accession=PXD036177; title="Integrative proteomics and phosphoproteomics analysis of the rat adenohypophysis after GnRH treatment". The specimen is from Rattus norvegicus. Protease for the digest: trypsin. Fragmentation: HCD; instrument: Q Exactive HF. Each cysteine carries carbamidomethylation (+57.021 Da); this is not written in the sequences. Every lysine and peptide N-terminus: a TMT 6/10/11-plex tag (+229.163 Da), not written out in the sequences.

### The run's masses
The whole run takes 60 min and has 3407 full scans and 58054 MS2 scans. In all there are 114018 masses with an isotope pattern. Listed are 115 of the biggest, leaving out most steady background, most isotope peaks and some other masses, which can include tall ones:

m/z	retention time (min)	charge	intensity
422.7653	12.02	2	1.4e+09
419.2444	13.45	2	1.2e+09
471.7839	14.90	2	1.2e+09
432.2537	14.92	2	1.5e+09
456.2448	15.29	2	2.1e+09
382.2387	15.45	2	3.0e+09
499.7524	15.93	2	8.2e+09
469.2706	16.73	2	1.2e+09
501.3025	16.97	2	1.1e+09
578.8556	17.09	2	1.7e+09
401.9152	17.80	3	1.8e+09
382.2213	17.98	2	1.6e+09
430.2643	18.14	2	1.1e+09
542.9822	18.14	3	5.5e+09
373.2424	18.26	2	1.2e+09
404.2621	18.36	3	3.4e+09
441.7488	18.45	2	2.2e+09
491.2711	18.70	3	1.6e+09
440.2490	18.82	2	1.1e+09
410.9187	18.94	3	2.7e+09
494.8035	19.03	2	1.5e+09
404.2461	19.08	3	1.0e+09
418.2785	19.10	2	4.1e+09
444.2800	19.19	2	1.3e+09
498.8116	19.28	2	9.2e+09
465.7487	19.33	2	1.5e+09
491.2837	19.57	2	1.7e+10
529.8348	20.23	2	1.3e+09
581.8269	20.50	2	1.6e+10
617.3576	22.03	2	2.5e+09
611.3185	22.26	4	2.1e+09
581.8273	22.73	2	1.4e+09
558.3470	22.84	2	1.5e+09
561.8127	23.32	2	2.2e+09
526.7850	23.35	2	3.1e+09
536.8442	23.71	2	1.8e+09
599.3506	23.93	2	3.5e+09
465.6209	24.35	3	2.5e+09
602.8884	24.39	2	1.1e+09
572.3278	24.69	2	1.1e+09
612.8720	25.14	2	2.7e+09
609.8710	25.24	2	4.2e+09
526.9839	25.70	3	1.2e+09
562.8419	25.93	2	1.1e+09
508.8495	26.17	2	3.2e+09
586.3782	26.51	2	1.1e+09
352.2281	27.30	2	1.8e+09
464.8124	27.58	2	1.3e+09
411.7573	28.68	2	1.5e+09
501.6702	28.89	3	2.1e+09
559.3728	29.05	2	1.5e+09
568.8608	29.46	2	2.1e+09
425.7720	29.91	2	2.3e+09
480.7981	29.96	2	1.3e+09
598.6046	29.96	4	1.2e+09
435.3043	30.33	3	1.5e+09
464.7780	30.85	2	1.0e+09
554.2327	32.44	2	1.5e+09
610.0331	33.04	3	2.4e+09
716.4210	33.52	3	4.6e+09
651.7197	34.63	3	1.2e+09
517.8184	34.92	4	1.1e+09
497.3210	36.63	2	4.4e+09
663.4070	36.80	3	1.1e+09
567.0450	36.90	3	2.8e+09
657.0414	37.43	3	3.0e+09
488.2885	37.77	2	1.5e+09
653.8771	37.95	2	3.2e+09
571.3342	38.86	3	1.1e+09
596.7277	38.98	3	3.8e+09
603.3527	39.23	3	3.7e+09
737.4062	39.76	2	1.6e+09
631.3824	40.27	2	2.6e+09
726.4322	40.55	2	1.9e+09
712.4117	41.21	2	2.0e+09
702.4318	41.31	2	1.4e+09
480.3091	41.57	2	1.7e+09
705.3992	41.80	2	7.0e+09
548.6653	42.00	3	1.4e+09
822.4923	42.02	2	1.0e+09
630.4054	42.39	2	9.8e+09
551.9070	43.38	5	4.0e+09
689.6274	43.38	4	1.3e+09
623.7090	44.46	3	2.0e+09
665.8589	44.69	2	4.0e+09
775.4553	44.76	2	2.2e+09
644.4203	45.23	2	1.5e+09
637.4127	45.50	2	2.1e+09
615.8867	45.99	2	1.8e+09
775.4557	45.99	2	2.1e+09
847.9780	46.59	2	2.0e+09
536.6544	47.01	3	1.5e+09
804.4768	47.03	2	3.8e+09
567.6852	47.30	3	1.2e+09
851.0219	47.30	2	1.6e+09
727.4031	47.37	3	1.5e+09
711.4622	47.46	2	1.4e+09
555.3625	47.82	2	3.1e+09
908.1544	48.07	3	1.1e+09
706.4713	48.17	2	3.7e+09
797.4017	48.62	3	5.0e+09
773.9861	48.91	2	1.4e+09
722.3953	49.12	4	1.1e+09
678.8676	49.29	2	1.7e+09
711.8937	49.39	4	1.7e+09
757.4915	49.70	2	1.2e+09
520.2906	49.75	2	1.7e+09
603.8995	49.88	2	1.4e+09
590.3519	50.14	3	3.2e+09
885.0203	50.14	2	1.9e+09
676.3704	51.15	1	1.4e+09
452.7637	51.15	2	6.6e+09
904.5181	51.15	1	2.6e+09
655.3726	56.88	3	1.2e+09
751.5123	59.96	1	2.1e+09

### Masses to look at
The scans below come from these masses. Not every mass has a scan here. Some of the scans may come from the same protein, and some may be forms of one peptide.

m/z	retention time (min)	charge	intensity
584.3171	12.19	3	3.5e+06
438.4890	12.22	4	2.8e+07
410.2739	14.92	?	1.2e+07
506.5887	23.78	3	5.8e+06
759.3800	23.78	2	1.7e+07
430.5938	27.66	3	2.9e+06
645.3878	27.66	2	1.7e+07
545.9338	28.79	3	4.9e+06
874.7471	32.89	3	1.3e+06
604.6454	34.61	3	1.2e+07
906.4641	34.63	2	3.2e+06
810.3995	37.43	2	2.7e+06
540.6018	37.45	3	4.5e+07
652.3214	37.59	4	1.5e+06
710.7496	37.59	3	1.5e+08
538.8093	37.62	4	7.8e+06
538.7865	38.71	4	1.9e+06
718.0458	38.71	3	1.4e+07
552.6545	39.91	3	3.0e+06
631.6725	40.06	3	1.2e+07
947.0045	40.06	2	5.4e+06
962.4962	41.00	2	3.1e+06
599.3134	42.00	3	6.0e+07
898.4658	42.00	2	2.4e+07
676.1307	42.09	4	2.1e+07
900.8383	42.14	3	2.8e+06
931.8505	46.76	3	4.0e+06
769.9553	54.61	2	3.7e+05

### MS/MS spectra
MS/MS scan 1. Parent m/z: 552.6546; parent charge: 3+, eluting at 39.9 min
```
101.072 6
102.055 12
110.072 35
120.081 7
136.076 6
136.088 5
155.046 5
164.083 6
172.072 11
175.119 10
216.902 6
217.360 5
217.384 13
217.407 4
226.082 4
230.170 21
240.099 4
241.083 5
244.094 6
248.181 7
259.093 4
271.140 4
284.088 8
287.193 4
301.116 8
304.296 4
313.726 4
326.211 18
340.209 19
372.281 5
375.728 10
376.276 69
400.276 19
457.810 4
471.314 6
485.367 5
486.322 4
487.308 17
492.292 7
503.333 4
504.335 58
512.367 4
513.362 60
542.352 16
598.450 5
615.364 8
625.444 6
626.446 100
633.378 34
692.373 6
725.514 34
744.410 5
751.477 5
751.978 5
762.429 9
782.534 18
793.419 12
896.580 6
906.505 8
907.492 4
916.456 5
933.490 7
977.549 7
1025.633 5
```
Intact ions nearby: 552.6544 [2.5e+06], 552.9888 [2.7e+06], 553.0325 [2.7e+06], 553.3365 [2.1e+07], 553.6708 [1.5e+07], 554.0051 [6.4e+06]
Proposed peptide: LQAHALTAEGIFR
P(correct): 99%
Source protein: Rho GTPase activating protein 1 (Arhgap1, A0A0G2JYR5)
Labelled peaks: 101.072: imm. Q, 102.055: imm. E, 110.072: imm. H, 120.081: imm. F, 175.119: y(1), 230.170: whole tag, 340.209: b(4)(2+), 375.728: b(5)(2+), 471.314: b(2), 492.292: y(4), 542.352: b(3), 692.373: y(6), 793.419: y(7), 906.505: y(8), 977.549: y(9)

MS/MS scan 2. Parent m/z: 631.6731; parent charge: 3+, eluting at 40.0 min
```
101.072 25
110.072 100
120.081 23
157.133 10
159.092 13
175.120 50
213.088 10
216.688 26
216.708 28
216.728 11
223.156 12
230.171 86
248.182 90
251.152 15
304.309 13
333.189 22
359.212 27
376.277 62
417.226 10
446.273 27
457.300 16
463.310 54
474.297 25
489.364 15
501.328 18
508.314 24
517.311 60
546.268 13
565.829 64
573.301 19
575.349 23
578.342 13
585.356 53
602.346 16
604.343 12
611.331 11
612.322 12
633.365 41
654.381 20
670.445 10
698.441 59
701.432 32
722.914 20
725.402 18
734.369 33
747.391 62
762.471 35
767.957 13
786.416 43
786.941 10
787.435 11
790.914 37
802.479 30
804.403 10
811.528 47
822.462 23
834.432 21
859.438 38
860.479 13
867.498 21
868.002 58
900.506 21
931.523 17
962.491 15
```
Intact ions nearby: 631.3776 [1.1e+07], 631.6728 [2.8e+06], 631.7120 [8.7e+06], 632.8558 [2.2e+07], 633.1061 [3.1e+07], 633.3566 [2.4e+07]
Proposed peptide: MITGDSQETAIAIASR
P(correct): 99%
Source protein: Calcium-transporting ATPase type 2C member 1 (Atp2c1, Q64566)
Labelled peaks: 101.072: imm. Q, 175.120: y(1), 230.171: whole tag, 333.189: y(3), 446.273: y(4), 474.297: b(2), 517.311: y(5), 575.349: b(3), 701.432: y(7), 747.391: b(5), 802.479: y(8), 834.432: b(6), 931.523: y(9), 962.491: b(7)

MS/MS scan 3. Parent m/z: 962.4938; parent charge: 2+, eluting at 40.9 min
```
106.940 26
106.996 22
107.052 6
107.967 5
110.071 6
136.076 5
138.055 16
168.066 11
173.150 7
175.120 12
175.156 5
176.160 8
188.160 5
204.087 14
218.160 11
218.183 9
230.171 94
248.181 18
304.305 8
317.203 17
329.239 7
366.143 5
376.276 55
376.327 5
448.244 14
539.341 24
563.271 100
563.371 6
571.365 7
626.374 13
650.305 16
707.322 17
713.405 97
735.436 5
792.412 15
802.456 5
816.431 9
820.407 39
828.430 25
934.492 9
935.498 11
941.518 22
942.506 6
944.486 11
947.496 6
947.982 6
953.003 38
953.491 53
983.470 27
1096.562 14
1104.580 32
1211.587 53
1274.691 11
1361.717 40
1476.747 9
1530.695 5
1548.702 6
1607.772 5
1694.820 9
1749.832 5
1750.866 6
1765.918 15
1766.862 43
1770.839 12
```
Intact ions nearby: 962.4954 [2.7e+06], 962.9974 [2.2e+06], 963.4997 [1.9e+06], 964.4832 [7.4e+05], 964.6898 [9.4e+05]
Proposed peptide: SMDSGIYLDSSYK
P(correct): 99%
Source protein: Caspase-3 (Casp3, P55213)
Labelled peaks: 136.076: imm. Y, 230.171: whole tag, 317.203: b(1), 376.276: y(1), 448.244: b(2), 539.341: y(2), 563.271: b(3), 626.374: y(3), 650.305: b(4), 707.322: b(5), 713.405: y(4), 792.412: a(6), 820.407: b(6), 828.430: y(5), 941.518: y(6), 953.491: p-H2O(2+), 983.470: b(7), 1096.562: b(8), 1104.580: y(7), 1211.587: b(9), 1274.691: y(9), 1361.717: y(10), 1476.747: y(11), 1530.695: b(12)-H2O, 1548.702: b(12), 1607.772: y(12)

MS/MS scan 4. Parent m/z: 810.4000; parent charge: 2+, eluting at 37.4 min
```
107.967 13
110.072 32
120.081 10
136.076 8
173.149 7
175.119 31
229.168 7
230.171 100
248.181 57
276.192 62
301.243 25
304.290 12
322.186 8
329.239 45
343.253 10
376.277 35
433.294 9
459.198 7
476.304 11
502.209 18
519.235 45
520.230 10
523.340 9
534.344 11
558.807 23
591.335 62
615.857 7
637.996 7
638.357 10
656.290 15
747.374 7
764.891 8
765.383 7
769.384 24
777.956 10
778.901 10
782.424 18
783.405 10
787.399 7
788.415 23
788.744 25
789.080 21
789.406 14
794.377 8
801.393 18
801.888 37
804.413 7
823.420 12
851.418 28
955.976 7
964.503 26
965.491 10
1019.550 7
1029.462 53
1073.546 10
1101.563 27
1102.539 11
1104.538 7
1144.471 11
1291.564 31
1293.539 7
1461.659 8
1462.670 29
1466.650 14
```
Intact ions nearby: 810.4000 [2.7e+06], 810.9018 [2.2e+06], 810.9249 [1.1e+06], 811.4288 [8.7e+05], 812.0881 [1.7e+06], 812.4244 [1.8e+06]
Proposed peptide: VFDMELHPSCR
P(correct): 99%
Source protein: Procollagen C-endopeptidase enhancer 1 (Pcolce, O08628)
Labelled peaks: 110.072: imm. H, 120.081: imm. F, 175.119: y(1), 230.171: whole tag, 301.243: a(1), 329.239: b(1), 476.304: b(2), 502.209: y(4)-NH3, 519.235: y(4), 591.335: b(3), 656.290: y(5), 769.384: y(6), 801.393: p-H2O(2+), 801.888: p-NH3(2+), 823.420: a(5), 851.418: b(5), 964.503: b(6), 1029.462: y(8), 1101.563: b(7), 1291.564: y(10)

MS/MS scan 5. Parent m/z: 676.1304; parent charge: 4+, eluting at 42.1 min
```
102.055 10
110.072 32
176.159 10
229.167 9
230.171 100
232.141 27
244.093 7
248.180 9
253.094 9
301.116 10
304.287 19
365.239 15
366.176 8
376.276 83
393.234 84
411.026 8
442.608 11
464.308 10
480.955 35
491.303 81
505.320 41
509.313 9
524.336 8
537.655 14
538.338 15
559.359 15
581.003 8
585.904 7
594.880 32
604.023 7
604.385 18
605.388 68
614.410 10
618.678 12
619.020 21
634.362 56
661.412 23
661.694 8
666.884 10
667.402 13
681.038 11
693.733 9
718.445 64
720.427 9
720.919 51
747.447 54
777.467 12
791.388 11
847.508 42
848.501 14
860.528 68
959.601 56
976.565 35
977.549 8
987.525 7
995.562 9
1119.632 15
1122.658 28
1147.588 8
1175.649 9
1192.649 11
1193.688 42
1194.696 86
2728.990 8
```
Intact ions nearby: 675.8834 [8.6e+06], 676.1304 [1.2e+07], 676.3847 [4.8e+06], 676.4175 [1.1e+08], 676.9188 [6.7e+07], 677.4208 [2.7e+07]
Proposed peptide: KFNQVLHDIGENEGGIDK isolated at M+1
P(correct): 98%
Source protein: 1,4-alpha-glucan branching enzyme (Gbe1, A0A0G2JTB2)
Labelled peaks: 102.055: imm. E, 110.072: imm. H, 230.171: whole tag, 244.093: EGG internal, 301.116: GEN internal, 366.176: LHD internal, 376.276: y(1), 442.608: b(7)(3+), 480.955: b(8)(3+), 491.303: y(2), 537.655: b(10)(3+), 538.338: b(5)(2+), 594.880: b(6)(2+), 604.385: y(3), 605.388: y(3) 13C, 618.678: b(12)(3+), 661.412: y(4), 661.694: b(13)(3+), 720.919: b(8)(2+), 777.467: b(9)(2+), 1147.588: y(9)

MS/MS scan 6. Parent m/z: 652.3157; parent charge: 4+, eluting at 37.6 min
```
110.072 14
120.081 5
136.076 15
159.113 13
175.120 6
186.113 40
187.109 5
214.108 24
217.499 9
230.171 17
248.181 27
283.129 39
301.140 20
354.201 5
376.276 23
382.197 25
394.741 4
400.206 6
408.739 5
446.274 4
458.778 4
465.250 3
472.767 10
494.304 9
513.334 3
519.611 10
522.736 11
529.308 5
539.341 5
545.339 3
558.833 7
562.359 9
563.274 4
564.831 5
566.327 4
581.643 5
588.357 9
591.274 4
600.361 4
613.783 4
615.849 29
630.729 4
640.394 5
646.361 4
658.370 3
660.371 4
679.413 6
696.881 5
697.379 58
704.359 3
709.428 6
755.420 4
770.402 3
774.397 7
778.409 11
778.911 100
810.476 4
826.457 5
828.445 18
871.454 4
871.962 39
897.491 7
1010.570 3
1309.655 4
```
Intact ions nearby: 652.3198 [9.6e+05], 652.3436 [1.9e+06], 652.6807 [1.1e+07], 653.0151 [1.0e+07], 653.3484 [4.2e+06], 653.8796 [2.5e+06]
Proposed peptide: NSCIVCNMGHSNTEIDVASLR
P(correct): 90%
Source protein: Adenosylhomocysteinase-like 2 (Ahcyl2, A0A8I6ABA9)
Labelled peaks: 110.072: imm. H, 175.120: y(1), 230.171: whole tag, 446.274: y(4), 545.339: y(5), 563.274: a(3), 591.274: b(3), 660.371: y(6), 704.359: b(4)

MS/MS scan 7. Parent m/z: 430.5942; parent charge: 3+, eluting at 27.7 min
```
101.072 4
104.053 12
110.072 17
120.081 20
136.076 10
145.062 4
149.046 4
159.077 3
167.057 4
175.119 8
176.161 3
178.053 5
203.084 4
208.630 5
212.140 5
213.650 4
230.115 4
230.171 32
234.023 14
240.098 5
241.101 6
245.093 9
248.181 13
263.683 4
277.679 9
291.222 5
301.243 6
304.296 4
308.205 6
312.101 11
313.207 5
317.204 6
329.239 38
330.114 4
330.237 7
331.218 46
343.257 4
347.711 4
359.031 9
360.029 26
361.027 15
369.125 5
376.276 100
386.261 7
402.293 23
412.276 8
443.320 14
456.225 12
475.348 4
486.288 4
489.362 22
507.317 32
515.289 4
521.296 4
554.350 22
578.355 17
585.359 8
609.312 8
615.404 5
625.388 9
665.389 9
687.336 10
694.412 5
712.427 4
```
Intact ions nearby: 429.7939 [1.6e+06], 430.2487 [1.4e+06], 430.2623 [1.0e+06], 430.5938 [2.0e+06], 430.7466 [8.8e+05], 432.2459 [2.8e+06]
Proposed peptide: VPQASAMK
P(correct): 99%
Source protein: Adenosylhomocysteinase-like 2 (Ahcyl2, A0A8I6ABA9)
Labelled peaks: 101.072: imm. Q, 104.053: imm. M, 230.115: ASA internal, 230.171: whole tag, 301.243: a(1), 329.239: b(1), 376.276: y(1), 507.317: y(2), 554.350: b(3), 578.355: y(3), 625.388: b(4), 665.389: y(4), 694.412: b(5)-H2O, 712.427: b(5)

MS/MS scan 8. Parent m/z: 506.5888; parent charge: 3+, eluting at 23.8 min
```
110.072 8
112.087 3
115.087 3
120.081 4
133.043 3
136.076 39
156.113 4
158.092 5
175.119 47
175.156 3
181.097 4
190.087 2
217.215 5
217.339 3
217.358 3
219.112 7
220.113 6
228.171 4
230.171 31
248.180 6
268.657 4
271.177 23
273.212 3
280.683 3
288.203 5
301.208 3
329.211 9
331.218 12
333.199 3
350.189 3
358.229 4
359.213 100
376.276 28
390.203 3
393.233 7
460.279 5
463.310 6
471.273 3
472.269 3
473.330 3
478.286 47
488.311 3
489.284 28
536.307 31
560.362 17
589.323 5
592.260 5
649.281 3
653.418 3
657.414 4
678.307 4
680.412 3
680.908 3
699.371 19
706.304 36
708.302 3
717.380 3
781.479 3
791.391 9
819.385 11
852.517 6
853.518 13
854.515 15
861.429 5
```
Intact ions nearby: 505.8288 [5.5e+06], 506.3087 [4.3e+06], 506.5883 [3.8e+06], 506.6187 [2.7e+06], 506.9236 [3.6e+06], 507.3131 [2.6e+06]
Proposed peptide: CSDGGIYCK
P(correct): 99%
Source protein: 1,4-alpha-glucan branching enzyme (Gbe1, A0A0G2JTB2)
Labelled peaks: 133.043: imm. C(cam), 136.076: imm. Y, 230.171: whole tag, 268.657: y(2)(2+), 350.189: y(3)(2+), 376.276: y(1), 390.203: b(1), 536.307: y(2), 592.260: b(3), 649.281: b(4), 678.307: a(5), 699.371: y(3), 706.304: b(5), 791.391: a(6), 819.385: b(6)

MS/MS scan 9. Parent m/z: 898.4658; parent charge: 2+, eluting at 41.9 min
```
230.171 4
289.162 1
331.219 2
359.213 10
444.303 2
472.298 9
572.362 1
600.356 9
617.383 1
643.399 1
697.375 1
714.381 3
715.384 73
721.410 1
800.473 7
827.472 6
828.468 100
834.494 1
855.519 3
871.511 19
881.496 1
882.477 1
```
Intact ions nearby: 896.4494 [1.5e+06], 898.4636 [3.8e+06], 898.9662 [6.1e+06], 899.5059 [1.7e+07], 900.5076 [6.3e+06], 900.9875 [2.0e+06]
Proposed peptide: GASYLLMGQVEENR
P(correct): 60%
Source protein: Procollagen C-endopeptidase enhancer 1 (Pcolce, O08628), if the peptide is right
Labelled peaks: 230.171: whole tag, 289.162: y(2), 721.410: b(5), 834.494: b(6)

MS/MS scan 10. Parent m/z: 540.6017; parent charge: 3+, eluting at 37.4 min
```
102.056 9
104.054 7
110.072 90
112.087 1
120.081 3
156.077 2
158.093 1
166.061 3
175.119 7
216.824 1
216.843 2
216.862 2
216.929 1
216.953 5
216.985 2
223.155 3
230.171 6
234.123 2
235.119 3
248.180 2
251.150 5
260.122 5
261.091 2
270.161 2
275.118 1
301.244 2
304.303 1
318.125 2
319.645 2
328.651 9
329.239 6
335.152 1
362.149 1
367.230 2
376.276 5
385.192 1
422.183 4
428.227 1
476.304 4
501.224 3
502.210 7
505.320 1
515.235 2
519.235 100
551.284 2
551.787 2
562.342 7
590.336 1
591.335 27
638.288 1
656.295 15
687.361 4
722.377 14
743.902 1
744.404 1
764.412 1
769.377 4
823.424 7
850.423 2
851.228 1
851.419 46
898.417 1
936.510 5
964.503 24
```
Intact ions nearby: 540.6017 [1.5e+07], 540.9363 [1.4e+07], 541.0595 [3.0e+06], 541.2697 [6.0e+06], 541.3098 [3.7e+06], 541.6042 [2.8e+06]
The same neutral mass as scan 4, in a different charge state and at about the same time. Shared peaks include that scan's b(2), b(3), b(5), b(6), y(1), y(4), y(5) and y(6).
Proposed peptide: VFDMELHPSCR
P(correct): 99%
Source protein: Procollagen C-endopeptidase enhancer 1 (Pcolce, O08628)
Labelled peaks: 102.056: imm. E, 104.054: imm. M, 110.072: imm. H, 112.087: imm. R-NH3, 120.081: imm. F, 158.093: y(1)-NH3, 175.119: y(1), 223.155: LH-CO internal, 230.171: whole tag, 235.119: HP internal, 251.150: LH internal, 260.122: y(4)(2+), 261.091: ME internal, 301.244: a(1), 318.125: y(2)-NH3, 319.645: y(5)-H2O(2+), 328.651: y(5)(2+), 329.239: b(1), 335.152: y(2), 385.192: y(6)(2+), 422.183: y(3), 476.304: b(2), 501.224: y(4)-H2O, 502.210: y(4)-NH3, 515.235: y(8)(2+), 519.235: y(4), 551.284: b(7)(2+), 551.787: b(7)(2+) 13C, 591.335: b(3), 638.288: y(5)-H2O, 656.295: y(5), 722.377: b(4), 769.377: y(6), 823.424: a(5), 851.419: b(5), 898.417: y(7), 936.510: a(6), 964.503: b(6)

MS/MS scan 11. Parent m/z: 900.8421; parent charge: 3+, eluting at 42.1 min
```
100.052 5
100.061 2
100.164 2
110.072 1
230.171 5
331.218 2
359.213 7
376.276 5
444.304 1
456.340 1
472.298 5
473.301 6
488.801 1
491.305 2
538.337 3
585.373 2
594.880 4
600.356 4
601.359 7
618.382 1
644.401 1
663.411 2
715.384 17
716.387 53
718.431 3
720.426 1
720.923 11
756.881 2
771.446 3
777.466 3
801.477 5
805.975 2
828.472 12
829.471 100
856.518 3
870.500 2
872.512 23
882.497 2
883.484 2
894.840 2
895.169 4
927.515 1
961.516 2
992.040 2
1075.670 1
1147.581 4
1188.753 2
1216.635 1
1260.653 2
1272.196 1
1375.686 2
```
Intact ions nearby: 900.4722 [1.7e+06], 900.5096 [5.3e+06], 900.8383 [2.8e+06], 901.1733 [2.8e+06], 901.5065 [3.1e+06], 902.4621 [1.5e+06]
Proposed peptide: KFNQVLHDIGENEGGIDK
P(correct): 99%
Source protein: 1,4-alpha-glucan branching enzyme (Gbe1, A0A0G2JTB2)
Labelled peaks: 110.072: imm. H, 230.171: whole tag, 376.276: y(1), 488.801: b(4)(2+), 491.305: y(2), 538.337: b(5)(2+), 594.880: b(6)(2+), 663.411: b(7)(2+), 718.431: y(5), 720.923: b(8)(2+), 756.881: y(12)(2+), 777.466: b(9)(2+), 805.975: b(10)(2+), 829.471: y(6)-H2O, 870.500: b(11)(2+), 894.840: p-H2O(3+), 895.169: p-NH3(3+), 927.515: b(12)(2+), 961.516: y(7), 992.040: b(13)(2+), 1075.670: b(5), 1147.581: y(9), 1188.753: b(6), 1260.653: y(10), 1375.686: y(11)

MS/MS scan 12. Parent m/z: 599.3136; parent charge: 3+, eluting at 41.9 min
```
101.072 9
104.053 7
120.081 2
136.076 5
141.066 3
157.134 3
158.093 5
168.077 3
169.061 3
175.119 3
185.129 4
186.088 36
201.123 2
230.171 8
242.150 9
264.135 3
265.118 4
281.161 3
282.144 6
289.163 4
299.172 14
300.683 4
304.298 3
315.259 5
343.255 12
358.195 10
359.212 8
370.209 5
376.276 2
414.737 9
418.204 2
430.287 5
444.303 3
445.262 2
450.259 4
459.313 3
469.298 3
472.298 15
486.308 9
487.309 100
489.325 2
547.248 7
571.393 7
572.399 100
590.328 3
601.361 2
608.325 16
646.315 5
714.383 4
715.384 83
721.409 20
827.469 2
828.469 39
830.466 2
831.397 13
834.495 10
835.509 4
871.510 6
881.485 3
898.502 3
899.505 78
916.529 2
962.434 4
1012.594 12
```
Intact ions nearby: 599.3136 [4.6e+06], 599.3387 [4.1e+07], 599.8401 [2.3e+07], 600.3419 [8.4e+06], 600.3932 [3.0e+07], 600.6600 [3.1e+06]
Proposed peptide: GASYLLMGQVEENR
P(correct): 90%
Source protein: Procollagen C-endopeptidase enhancer 1 (Pcolce, O08628)
Labelled peaks: 101.072: imm. Q, 104.053: imm. M, 136.076: imm. Y, 158.093: y(1)-NH3, 175.119: y(1), 230.171: whole tag, 265.118: y(4)-H2O(2+), 289.163: y(2), 418.204: y(3), 445.262: b(3), 547.248: y(4), 608.325: b(4), 646.315: y(5), 721.409: b(5), 831.397: y(7), 834.495: b(6), 962.434: y(8)

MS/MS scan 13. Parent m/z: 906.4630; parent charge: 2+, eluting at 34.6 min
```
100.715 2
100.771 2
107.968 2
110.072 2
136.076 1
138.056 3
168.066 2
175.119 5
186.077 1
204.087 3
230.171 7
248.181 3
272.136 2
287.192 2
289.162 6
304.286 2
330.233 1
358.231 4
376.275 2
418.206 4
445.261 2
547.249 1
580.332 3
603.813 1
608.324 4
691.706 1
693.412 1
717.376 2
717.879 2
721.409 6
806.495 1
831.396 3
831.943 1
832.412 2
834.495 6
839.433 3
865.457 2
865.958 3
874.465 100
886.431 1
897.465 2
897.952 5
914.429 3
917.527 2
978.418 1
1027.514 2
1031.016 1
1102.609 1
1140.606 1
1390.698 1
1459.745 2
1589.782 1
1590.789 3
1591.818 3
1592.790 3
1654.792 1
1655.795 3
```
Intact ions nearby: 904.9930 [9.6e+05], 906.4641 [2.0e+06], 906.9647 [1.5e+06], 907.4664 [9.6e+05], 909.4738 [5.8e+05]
Compared with scan 12, this peptide measures about 15.99 Da heavier. Shared peaks include scan 12's b(4), b(5), b(6), y(1), y(2), y(3), y(4) and y(7).
Proposed peptide: GASYLLM(+15.99)GQVEENR
P(correct): 99%
Source protein: Procollagen C-endopeptidase enhancer 1 (Pcolce, O08628)
Labelled peaks: 136.076: imm. Y, 175.119: y(1), 230.171: whole tag, 272.136: y(2)-NH3, 287.192: b(1), 289.162: y(2), 330.233: a(2), 358.231: b(2), 418.206: y(3), 445.261: b(3), 547.249: y(4), 580.332: a(4), 608.324: b(4), 693.412: a(5), 721.409: b(5), 806.495: a(6), 831.396: y(7), 834.495: b(6), 874.465: p-CH4SO(2+), 897.465: p-H2O(2+), 897.952: p-NH3(2+), 914.429: y(8)-CH4SO, 917.527: b(7)-CH4SO, 1027.514: y(9)-CH4SO, 1102.609: b(9)-CH4SO, 1140.606: y(10)-CH4SO, 1390.698: y(12)-CH4SO

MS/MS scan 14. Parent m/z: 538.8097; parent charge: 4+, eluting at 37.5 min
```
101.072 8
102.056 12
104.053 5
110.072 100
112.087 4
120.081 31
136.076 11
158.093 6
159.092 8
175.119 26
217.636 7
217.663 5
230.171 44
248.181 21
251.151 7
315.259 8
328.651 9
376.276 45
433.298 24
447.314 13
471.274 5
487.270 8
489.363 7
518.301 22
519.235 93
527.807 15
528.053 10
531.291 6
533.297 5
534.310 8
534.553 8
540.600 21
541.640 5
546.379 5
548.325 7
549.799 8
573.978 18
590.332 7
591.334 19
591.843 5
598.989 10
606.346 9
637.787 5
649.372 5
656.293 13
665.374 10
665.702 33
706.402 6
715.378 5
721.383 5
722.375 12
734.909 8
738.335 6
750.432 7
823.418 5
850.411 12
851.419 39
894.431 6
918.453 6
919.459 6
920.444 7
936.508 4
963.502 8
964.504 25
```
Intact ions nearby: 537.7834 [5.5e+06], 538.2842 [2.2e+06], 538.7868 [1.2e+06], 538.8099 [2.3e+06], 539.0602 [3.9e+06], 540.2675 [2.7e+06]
Proposed peptide: unassigned

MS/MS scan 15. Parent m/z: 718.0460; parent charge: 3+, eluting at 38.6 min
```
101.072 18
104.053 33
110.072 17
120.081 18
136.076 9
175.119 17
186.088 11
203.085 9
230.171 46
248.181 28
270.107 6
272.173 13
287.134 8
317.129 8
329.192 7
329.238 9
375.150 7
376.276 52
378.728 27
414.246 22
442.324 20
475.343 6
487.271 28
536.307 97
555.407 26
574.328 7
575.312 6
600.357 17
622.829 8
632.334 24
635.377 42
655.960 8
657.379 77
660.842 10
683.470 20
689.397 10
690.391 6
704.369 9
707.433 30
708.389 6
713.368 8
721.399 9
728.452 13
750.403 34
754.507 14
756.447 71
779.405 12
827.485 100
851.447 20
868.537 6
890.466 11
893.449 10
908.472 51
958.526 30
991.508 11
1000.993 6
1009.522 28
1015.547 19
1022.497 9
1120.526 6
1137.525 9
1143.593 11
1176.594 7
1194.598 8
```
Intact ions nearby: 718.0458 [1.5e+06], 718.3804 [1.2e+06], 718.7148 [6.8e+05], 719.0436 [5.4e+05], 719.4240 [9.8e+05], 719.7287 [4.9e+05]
Proposed peptide: AADIGVAMGQTGTDVCK
P(correct): 99%
Source protein: Calcium-transporting ATPase type 2C member 1 (Atp2c1, Q64566)
Labelled peaks: 101.072: imm. Q, 104.053: imm. M, 186.088: GQ internal, 203.085: AM internal, 230.171: whole tag, 287.134: GQT internal, 317.129: MGQ internal, 375.150: TGTD internal, 376.276: y(1), 487.271: b(3), 536.307: y(2), 600.357: b(4), 635.377: y(3), 657.379: b(5), 728.452: a(6), 750.403: y(4), 756.447: b(6), 827.485: b(7), 851.447: y(5), 890.466: y(6)-H2O, 908.472: y(6), 958.526: b(8), 991.508: y(7)-H2O, 1009.522: y(7), 1015.547: b(9), 1176.594: y(9)-H2O, 1194.598: y(9)

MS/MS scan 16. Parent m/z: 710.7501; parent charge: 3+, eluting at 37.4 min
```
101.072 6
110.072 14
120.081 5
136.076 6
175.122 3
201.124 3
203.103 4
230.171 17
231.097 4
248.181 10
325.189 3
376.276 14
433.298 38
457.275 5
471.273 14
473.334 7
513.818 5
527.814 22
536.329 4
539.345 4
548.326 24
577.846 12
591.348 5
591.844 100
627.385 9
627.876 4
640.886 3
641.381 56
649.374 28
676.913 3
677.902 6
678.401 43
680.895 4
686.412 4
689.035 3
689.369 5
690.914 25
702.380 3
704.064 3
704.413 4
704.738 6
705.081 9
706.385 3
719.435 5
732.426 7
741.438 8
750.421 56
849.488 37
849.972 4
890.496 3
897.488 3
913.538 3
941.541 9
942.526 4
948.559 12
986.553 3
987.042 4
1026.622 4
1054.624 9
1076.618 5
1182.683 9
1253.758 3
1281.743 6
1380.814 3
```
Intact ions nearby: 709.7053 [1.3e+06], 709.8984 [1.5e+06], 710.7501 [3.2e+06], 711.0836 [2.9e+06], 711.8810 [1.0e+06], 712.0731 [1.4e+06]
Proposed peptide: RPNSGSLIQVVTTDGK
P(correct): 99%
Source protein: Dihydropteridine reductase (Qdpr, P11348)
Labelled peaks: 101.072: imm. Q, 201.124: SL internal, 203.103: TT internal, 230.171: whole tag, 325.189: y(4)(2+), 376.276: y(1), 433.298: y(2), 471.273: b(7)(2+), 527.814: b(8)(2+), 548.326: y(3), 591.844: b(9)(2+), 641.381: b(10)(2+), 649.374: y(4), 686.412: y(11)-H2O(2+), 690.914: b(11)(2+), 732.426: b(12)-H2O(2+), 741.438: b(12)(2+), 750.421: y(5), 849.488: y(6), 913.538: a(7), 941.541: b(7), 948.559: y(7), 1026.622: a(8), 1054.624: b(8), 1076.618: y(8), 1182.683: b(9), 1253.758: a(10), 1281.743: b(10), 1380.814: b(11)

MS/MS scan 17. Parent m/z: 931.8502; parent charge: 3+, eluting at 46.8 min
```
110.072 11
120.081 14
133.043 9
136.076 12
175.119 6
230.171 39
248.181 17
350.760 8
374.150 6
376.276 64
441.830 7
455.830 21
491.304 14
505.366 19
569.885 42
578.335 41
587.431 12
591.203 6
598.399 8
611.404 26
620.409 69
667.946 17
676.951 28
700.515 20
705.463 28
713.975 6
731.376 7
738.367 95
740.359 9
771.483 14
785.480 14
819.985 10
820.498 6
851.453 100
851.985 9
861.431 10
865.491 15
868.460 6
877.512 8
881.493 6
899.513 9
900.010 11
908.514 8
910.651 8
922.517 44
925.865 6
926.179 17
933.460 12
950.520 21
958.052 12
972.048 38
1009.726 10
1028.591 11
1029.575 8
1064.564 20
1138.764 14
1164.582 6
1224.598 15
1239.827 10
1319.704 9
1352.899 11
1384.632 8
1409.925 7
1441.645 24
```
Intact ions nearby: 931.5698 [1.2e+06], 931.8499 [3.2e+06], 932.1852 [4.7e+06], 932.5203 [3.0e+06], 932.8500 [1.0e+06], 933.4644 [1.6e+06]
Proposed peptide: KLPIVETLGCCNVICSDK
P(correct): 99%
Source protein: Calcium-transporting ATPase type 2C member 1 (Atp2c1, Q64566) (or a close relative)
Labelled peaks: 133.043: imm. C(cam), 230.171: whole tag, 350.760: b(2)(2+), 374.150: CNV internal, 376.276: y(1), 455.830: b(4)(2+), 491.304: y(2), 505.366: b(5)(2+), 569.885: b(6)(2+), 578.335: y(3), 587.431: b(1), 611.404: b(7)-H2O(2+), 620.409: b(7)(2+), 667.946: b(8)-H2O(2+), 676.951: b(8)(2+), 700.515: b(2), 705.463: b(9)(2+), 738.367: y(4), 785.480: b(10)(2+), 851.453: y(5), 865.491: b(11)(2+), 910.651: b(4), 922.517: b(12)(2+), 926.179: p-NH3(3+), 950.520: y(6), 972.048: b(13)(2+), 1009.726: b(5), 1028.591: b(14)(2+), 1064.564: y(7), 1138.764: b(6), 1224.598: y(8), 1352.899: b(8), 1384.632: y(9), 1409.925: b(9), 1441.645: y(10)

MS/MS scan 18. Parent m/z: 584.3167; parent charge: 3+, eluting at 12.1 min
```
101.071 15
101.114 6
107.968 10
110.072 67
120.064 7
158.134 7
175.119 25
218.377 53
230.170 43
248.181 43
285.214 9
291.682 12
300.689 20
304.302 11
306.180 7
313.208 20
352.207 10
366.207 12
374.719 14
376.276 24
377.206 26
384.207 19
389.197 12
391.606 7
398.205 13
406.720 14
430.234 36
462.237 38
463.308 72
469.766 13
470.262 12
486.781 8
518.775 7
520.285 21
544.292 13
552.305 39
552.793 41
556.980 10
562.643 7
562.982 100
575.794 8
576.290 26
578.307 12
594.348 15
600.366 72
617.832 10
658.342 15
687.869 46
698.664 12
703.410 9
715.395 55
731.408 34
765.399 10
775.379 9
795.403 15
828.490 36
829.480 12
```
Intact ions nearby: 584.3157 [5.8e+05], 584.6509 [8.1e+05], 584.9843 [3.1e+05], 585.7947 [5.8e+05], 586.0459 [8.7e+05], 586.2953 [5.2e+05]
Proposed peptide: M(+15.99)PPSHQLDHSK
P(correct): 99%
Source protein: Rho GTPase activating protein 1 (Arhgap1, A0A0G2JYR5)
Labelled peaks: 101.071: imm. Q, 110.072: imm. H, 230.170: whole tag, 291.682: y(3)-H2O(2+), 300.689: y(3)(2+), 376.276: y(1), 377.206: b(1), 389.197: b(5)-H2O(2+), 398.205: b(5)(2+), 462.237: b(6)(2+), 463.308: y(2), 469.766: y(6)-H2O(2+), 470.262: y(6)-NH3(2+), 518.775: b(7)(2+), 562.982: p-CH4SO(3+), 576.290: b(8)(2+), 578.307: p-H2O(3+), 594.348: b(4)-CH4SO, 600.366: y(3), 658.342: b(4), 687.869: y(10)(2+), 715.395: y(4), 731.408: b(5)-CH4SO, 795.403: b(5)

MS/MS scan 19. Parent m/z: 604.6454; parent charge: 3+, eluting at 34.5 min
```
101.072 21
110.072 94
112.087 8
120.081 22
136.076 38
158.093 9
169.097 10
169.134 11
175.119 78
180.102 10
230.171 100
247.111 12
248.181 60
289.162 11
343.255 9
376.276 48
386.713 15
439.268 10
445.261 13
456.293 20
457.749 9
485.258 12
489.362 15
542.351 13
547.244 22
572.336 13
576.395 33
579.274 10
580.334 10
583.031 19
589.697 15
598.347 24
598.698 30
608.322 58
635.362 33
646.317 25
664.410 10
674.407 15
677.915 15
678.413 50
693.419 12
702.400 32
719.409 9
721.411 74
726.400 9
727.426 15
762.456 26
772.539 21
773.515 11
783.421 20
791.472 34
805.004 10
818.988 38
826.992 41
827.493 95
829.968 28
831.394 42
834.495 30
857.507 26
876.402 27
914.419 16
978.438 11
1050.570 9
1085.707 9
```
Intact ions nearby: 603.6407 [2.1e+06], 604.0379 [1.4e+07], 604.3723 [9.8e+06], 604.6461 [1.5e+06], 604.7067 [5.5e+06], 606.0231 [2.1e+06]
Same neutral mass as scan 13, in a different charge state and at about the same time. Recurring here: scan 13's b(3), b(4), b(5), b(6), y(1), y(2), y(4) and y(7).
Proposed peptide: GASYLLM(+15.99)GQVEENR
P(correct): 99%
Source protein: Procollagen C-endopeptidase enhancer 1 (Pcolce, O08628)
Labelled peaks: 101.072: imm. Q, 112.087: imm. R-NH3, 136.076: imm. Y, 158.093: y(1)-NH3, 175.119: y(1), 230.171: whole tag, 289.162: y(2), 445.261: b(3), 547.244: y(4), 580.334: a(4), 608.322: b(4), 646.317: y(5), 721.411: b(5), 831.394: y(7), 834.495: b(6), 978.438: y(8)

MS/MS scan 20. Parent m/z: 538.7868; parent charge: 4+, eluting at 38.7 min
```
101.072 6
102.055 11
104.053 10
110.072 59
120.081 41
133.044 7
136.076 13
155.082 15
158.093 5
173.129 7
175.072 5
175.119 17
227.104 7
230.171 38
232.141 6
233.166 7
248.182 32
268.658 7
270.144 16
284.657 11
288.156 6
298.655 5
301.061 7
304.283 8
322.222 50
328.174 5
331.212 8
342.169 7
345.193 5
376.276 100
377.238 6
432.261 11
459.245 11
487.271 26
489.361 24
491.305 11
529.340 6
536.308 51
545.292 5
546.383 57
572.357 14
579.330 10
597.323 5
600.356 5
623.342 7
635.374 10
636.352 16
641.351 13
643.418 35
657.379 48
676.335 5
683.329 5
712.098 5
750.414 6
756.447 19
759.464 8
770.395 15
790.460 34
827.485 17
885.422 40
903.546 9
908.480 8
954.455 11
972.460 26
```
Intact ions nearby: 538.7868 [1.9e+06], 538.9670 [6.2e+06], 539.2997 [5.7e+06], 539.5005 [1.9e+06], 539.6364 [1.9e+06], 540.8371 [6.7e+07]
Same neutral mass as scan 15, in a different charge state and at about the same time. Recurring here: that scan's b(5), b(6), b(7), y(1), y(2), y(3), y(4) and y(6).
Proposed peptide: AADIGVAMGQTGTDVCK
P(correct): 99%
Source protein: Calcium-transporting ATPase type 2C member 1 (Atp2c1, Q64566)
Labelled peaks: 101.072: imm. Q, 104.053: imm. M, 133.044: imm. C(cam), 230.171: whole tag, 268.658: y(2)(2+), 376.276: y(1), 487.271: b(3), 536.308: y(2), 600.356: b(4), 635.374: y(3), 657.379: b(5), 750.414: y(4), 756.447: b(6), 827.485: b(7), 908.480: y(6)

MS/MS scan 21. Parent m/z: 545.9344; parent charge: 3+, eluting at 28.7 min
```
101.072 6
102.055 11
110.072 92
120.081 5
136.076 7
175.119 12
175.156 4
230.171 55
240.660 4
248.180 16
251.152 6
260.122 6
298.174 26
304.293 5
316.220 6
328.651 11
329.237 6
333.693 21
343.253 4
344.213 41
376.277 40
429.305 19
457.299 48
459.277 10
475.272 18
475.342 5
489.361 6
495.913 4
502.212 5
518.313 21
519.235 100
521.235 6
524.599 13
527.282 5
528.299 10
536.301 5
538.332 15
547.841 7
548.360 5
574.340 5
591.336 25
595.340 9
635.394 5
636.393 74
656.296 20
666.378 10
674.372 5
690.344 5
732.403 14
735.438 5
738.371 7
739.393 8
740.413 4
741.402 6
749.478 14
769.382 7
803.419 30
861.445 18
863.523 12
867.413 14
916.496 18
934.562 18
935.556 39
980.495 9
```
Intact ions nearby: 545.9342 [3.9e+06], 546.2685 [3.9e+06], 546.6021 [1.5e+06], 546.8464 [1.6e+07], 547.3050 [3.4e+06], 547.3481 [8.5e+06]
Relative to scan 4, the neutral mass is about 16.00 Da heavier. The peaks in common include scan 4's b(1), b(3), y(1), y(4), y(5) and y(6). Moved by the same mass: that scan's b(5) to 867.413, b(6) to 980.495.
Proposed peptide: VFDM(+15.99)ELHPSCR
P(correct): 99%
Source protein: Procollagen C-endopeptidase enhancer 1 (Pcolce, O08628)
Labelled peaks: 102.055: imm. E, 110.072: imm. H, 120.081: imm. F, 175.119: y(1), 230.171: whole tag, 260.122: y(4)(2+), 328.651: y(5)(2+), 329.237: b(1), 502.212: y(4)-NH3, 519.235: y(4), 524.599: p-CH4SO(3+), 591.336: b(3), 656.296: y(5), 674.372: b(4)-CH4SO, 738.371: b(4), 769.382: y(6), 803.419: b(5)-CH4SO, 867.413: b(5), 916.496: b(6)-CH4SO, 980.495: b(6)

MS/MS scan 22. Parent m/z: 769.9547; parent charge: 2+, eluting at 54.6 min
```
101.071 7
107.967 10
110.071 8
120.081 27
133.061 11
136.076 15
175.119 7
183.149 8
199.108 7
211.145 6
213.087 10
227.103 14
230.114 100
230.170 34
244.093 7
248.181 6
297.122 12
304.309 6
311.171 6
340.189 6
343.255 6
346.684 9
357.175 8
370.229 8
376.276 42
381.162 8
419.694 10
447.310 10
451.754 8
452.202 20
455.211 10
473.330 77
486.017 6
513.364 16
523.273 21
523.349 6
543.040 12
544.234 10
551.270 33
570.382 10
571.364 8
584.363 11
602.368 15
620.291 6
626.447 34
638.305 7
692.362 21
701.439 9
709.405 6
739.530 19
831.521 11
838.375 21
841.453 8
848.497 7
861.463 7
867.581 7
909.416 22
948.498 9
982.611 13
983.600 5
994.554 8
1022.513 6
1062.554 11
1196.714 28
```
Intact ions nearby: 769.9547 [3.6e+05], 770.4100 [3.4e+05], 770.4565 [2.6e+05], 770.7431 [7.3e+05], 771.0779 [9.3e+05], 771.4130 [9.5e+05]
Proposed peptide: VALILQN(+0.98)VDLPN
P(correct): 98%
Source protein: 1,4-alpha-glucan branching enzyme (Gbe1, A0A0G2JTB2)
Labelled peaks: 101.071: imm. Q, 133.061: y(1), 213.087: y(2)-NH3, 230.114: y(2), 230.170: whole tag, 357.175: LQN(+0.98) internal, 513.364: b(3), 626.447: b(4), 739.530: b(5), 867.581: b(6), 982.611: b(7), 1196.714: b(9)

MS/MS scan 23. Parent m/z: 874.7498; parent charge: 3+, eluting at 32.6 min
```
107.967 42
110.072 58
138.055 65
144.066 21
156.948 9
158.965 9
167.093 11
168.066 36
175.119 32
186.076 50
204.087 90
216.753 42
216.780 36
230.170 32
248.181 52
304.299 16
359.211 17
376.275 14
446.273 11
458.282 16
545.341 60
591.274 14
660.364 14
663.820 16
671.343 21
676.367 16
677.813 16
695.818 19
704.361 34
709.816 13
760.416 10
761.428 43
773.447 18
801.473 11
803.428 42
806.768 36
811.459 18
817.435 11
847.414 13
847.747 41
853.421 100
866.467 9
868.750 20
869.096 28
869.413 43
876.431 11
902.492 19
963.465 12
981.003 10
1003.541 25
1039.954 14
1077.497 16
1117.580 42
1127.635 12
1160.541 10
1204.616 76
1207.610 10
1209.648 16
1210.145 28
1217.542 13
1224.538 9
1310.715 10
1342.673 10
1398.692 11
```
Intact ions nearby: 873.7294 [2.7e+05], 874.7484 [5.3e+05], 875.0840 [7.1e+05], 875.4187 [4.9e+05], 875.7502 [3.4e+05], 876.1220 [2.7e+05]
Compared with scan 6, this peptide measures about 15.99 Da heavier. Recurring here: that scan's b(3), b(4), y(1), y(4), y(5) and y(6).
Proposed peptide: NSCIVCNM(+15.99)GHSNTEIDVASLR
P(correct): 99%
Source protein: Adenosylhomocysteinase-like 2 (Ahcyl2, A0A8I6ABA9)
Labelled peaks: 110.072: imm. H, 175.119: y(1), 230.170: whole tag, 446.273: y(4), 545.341: y(5), 591.274: b(3), 660.364: y(6), 671.343: y(12)(2+), 676.367: a(4), 704.361: b(4), 709.816: b(10)(2+), 773.447: y(7), 803.428: b(5), 868.750: p-H2O(3+), 902.492: y(8), 963.465: b(6), 1003.541: y(9), 1077.497: b(7), 1117.580: y(10), 1160.541: b(8)-CH4SO, 1204.616: y(11), 1224.538: b(8), 1398.692: y(13)

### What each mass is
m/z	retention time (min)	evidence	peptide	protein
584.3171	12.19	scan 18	M(+15.99)PPSHQLDHSK	Arhgap1
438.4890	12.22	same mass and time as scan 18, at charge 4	M(+15.99)PPSHQLDHSK	Arhgap1
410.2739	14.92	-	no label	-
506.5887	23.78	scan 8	CSDGGIYCK	Gbe1
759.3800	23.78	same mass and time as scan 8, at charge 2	CSDGGIYCK	Gbe1
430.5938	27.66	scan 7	VPQASAMK	Ahcyl2
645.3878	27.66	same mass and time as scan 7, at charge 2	VPQASAMK	Ahcyl2
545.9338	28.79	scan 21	VFDM(+15.99)ELHPSCR	Pcolce
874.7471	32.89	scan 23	NSCIVCNM(+15.99)GHSNTEIDVASLR	Ahcyl2
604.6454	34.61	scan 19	GASYLLM(+15.99)GQVEENR	Pcolce
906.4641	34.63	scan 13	GASYLLM(+15.99)GQVEENR	Pcolce
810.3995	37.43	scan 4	VFDMELHPSCR	Pcolce
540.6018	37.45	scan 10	VFDMELHPSCR	Pcolce
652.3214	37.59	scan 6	NSCIVCNMGHSNTEIDVASLR	Ahcyl2
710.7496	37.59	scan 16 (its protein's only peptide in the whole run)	RPNSGSLIQVVTTDGK	Qdpr (rests on one peptide)
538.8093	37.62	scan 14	no label	-
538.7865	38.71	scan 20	AADIGVAMGQTGTDVCK	Atp2c1
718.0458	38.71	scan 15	AADIGVAMGQTGTDVCK	Atp2c1
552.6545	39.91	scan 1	LQAHALTAEGIFR	Arhgap1
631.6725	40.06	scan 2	MITGDSQETAIAIASR	Atp2c1
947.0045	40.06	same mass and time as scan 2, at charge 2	MITGDSQETAIAIASR	Atp2c1
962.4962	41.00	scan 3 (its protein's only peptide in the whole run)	SMDSGIYLDSSYK	Casp3 (rests on one peptide)
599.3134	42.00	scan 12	GASYLLMGQVEENR	Pcolce
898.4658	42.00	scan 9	GASYLLMGQVEENR (uncertain)	Pcolce, if the peptide is right
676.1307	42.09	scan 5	KFNQVLHDIGENEGGIDK isolated at M+1	Gbe1
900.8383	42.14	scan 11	KFNQVLHDIGENEGGIDK	Gbe1
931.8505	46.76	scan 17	KLPIVETLGCCNVICSDK	Atp2c1 (or a close relative)
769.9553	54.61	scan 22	VALILQN(+0.98)VDLPN	Gbe1

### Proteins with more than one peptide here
- Scans 1 and 18: 2 peptides of Rho GTPase activating protein 1 (Arhgap1, A0A0G2JYR5). These scans cover residues 189-199 and 366-378 of its 535 residues.
- Scans 2, 15, 17 and 20: 3 peptides of Calcium-transporting ATPase type 2C member 1 (Atp2c1, Q64566). These scans cover residues 334-351, 568-583 and 654-670 of its 919 residues. 1 of the peptides could also come from a close relative.
- Scans 4, 10, 12, 13, 19 and 21: 2 peptides of Procollagen C-endopeptidase enhancer 1 (Pcolce, O08628). These scans cover residues 80-90 and 418-431 of its 468 residues. Scan 9 may belong here too.
- Scans 5, 8, 11 and 22: 3 peptides of 1,4-alpha-glucan branching enzyme (Gbe1, A0A0G2JTB2). These scans cover residues 51-68, 81-89 and 716-727 of its 727 residues.
- Scans 6, 7 and 23: 2 peptides of Adenosylhomocysteinase-like 2 (Ahcyl2, A0A8I6ABA9). These scans cover residues 119-126 and 509-529 of its 649 residues.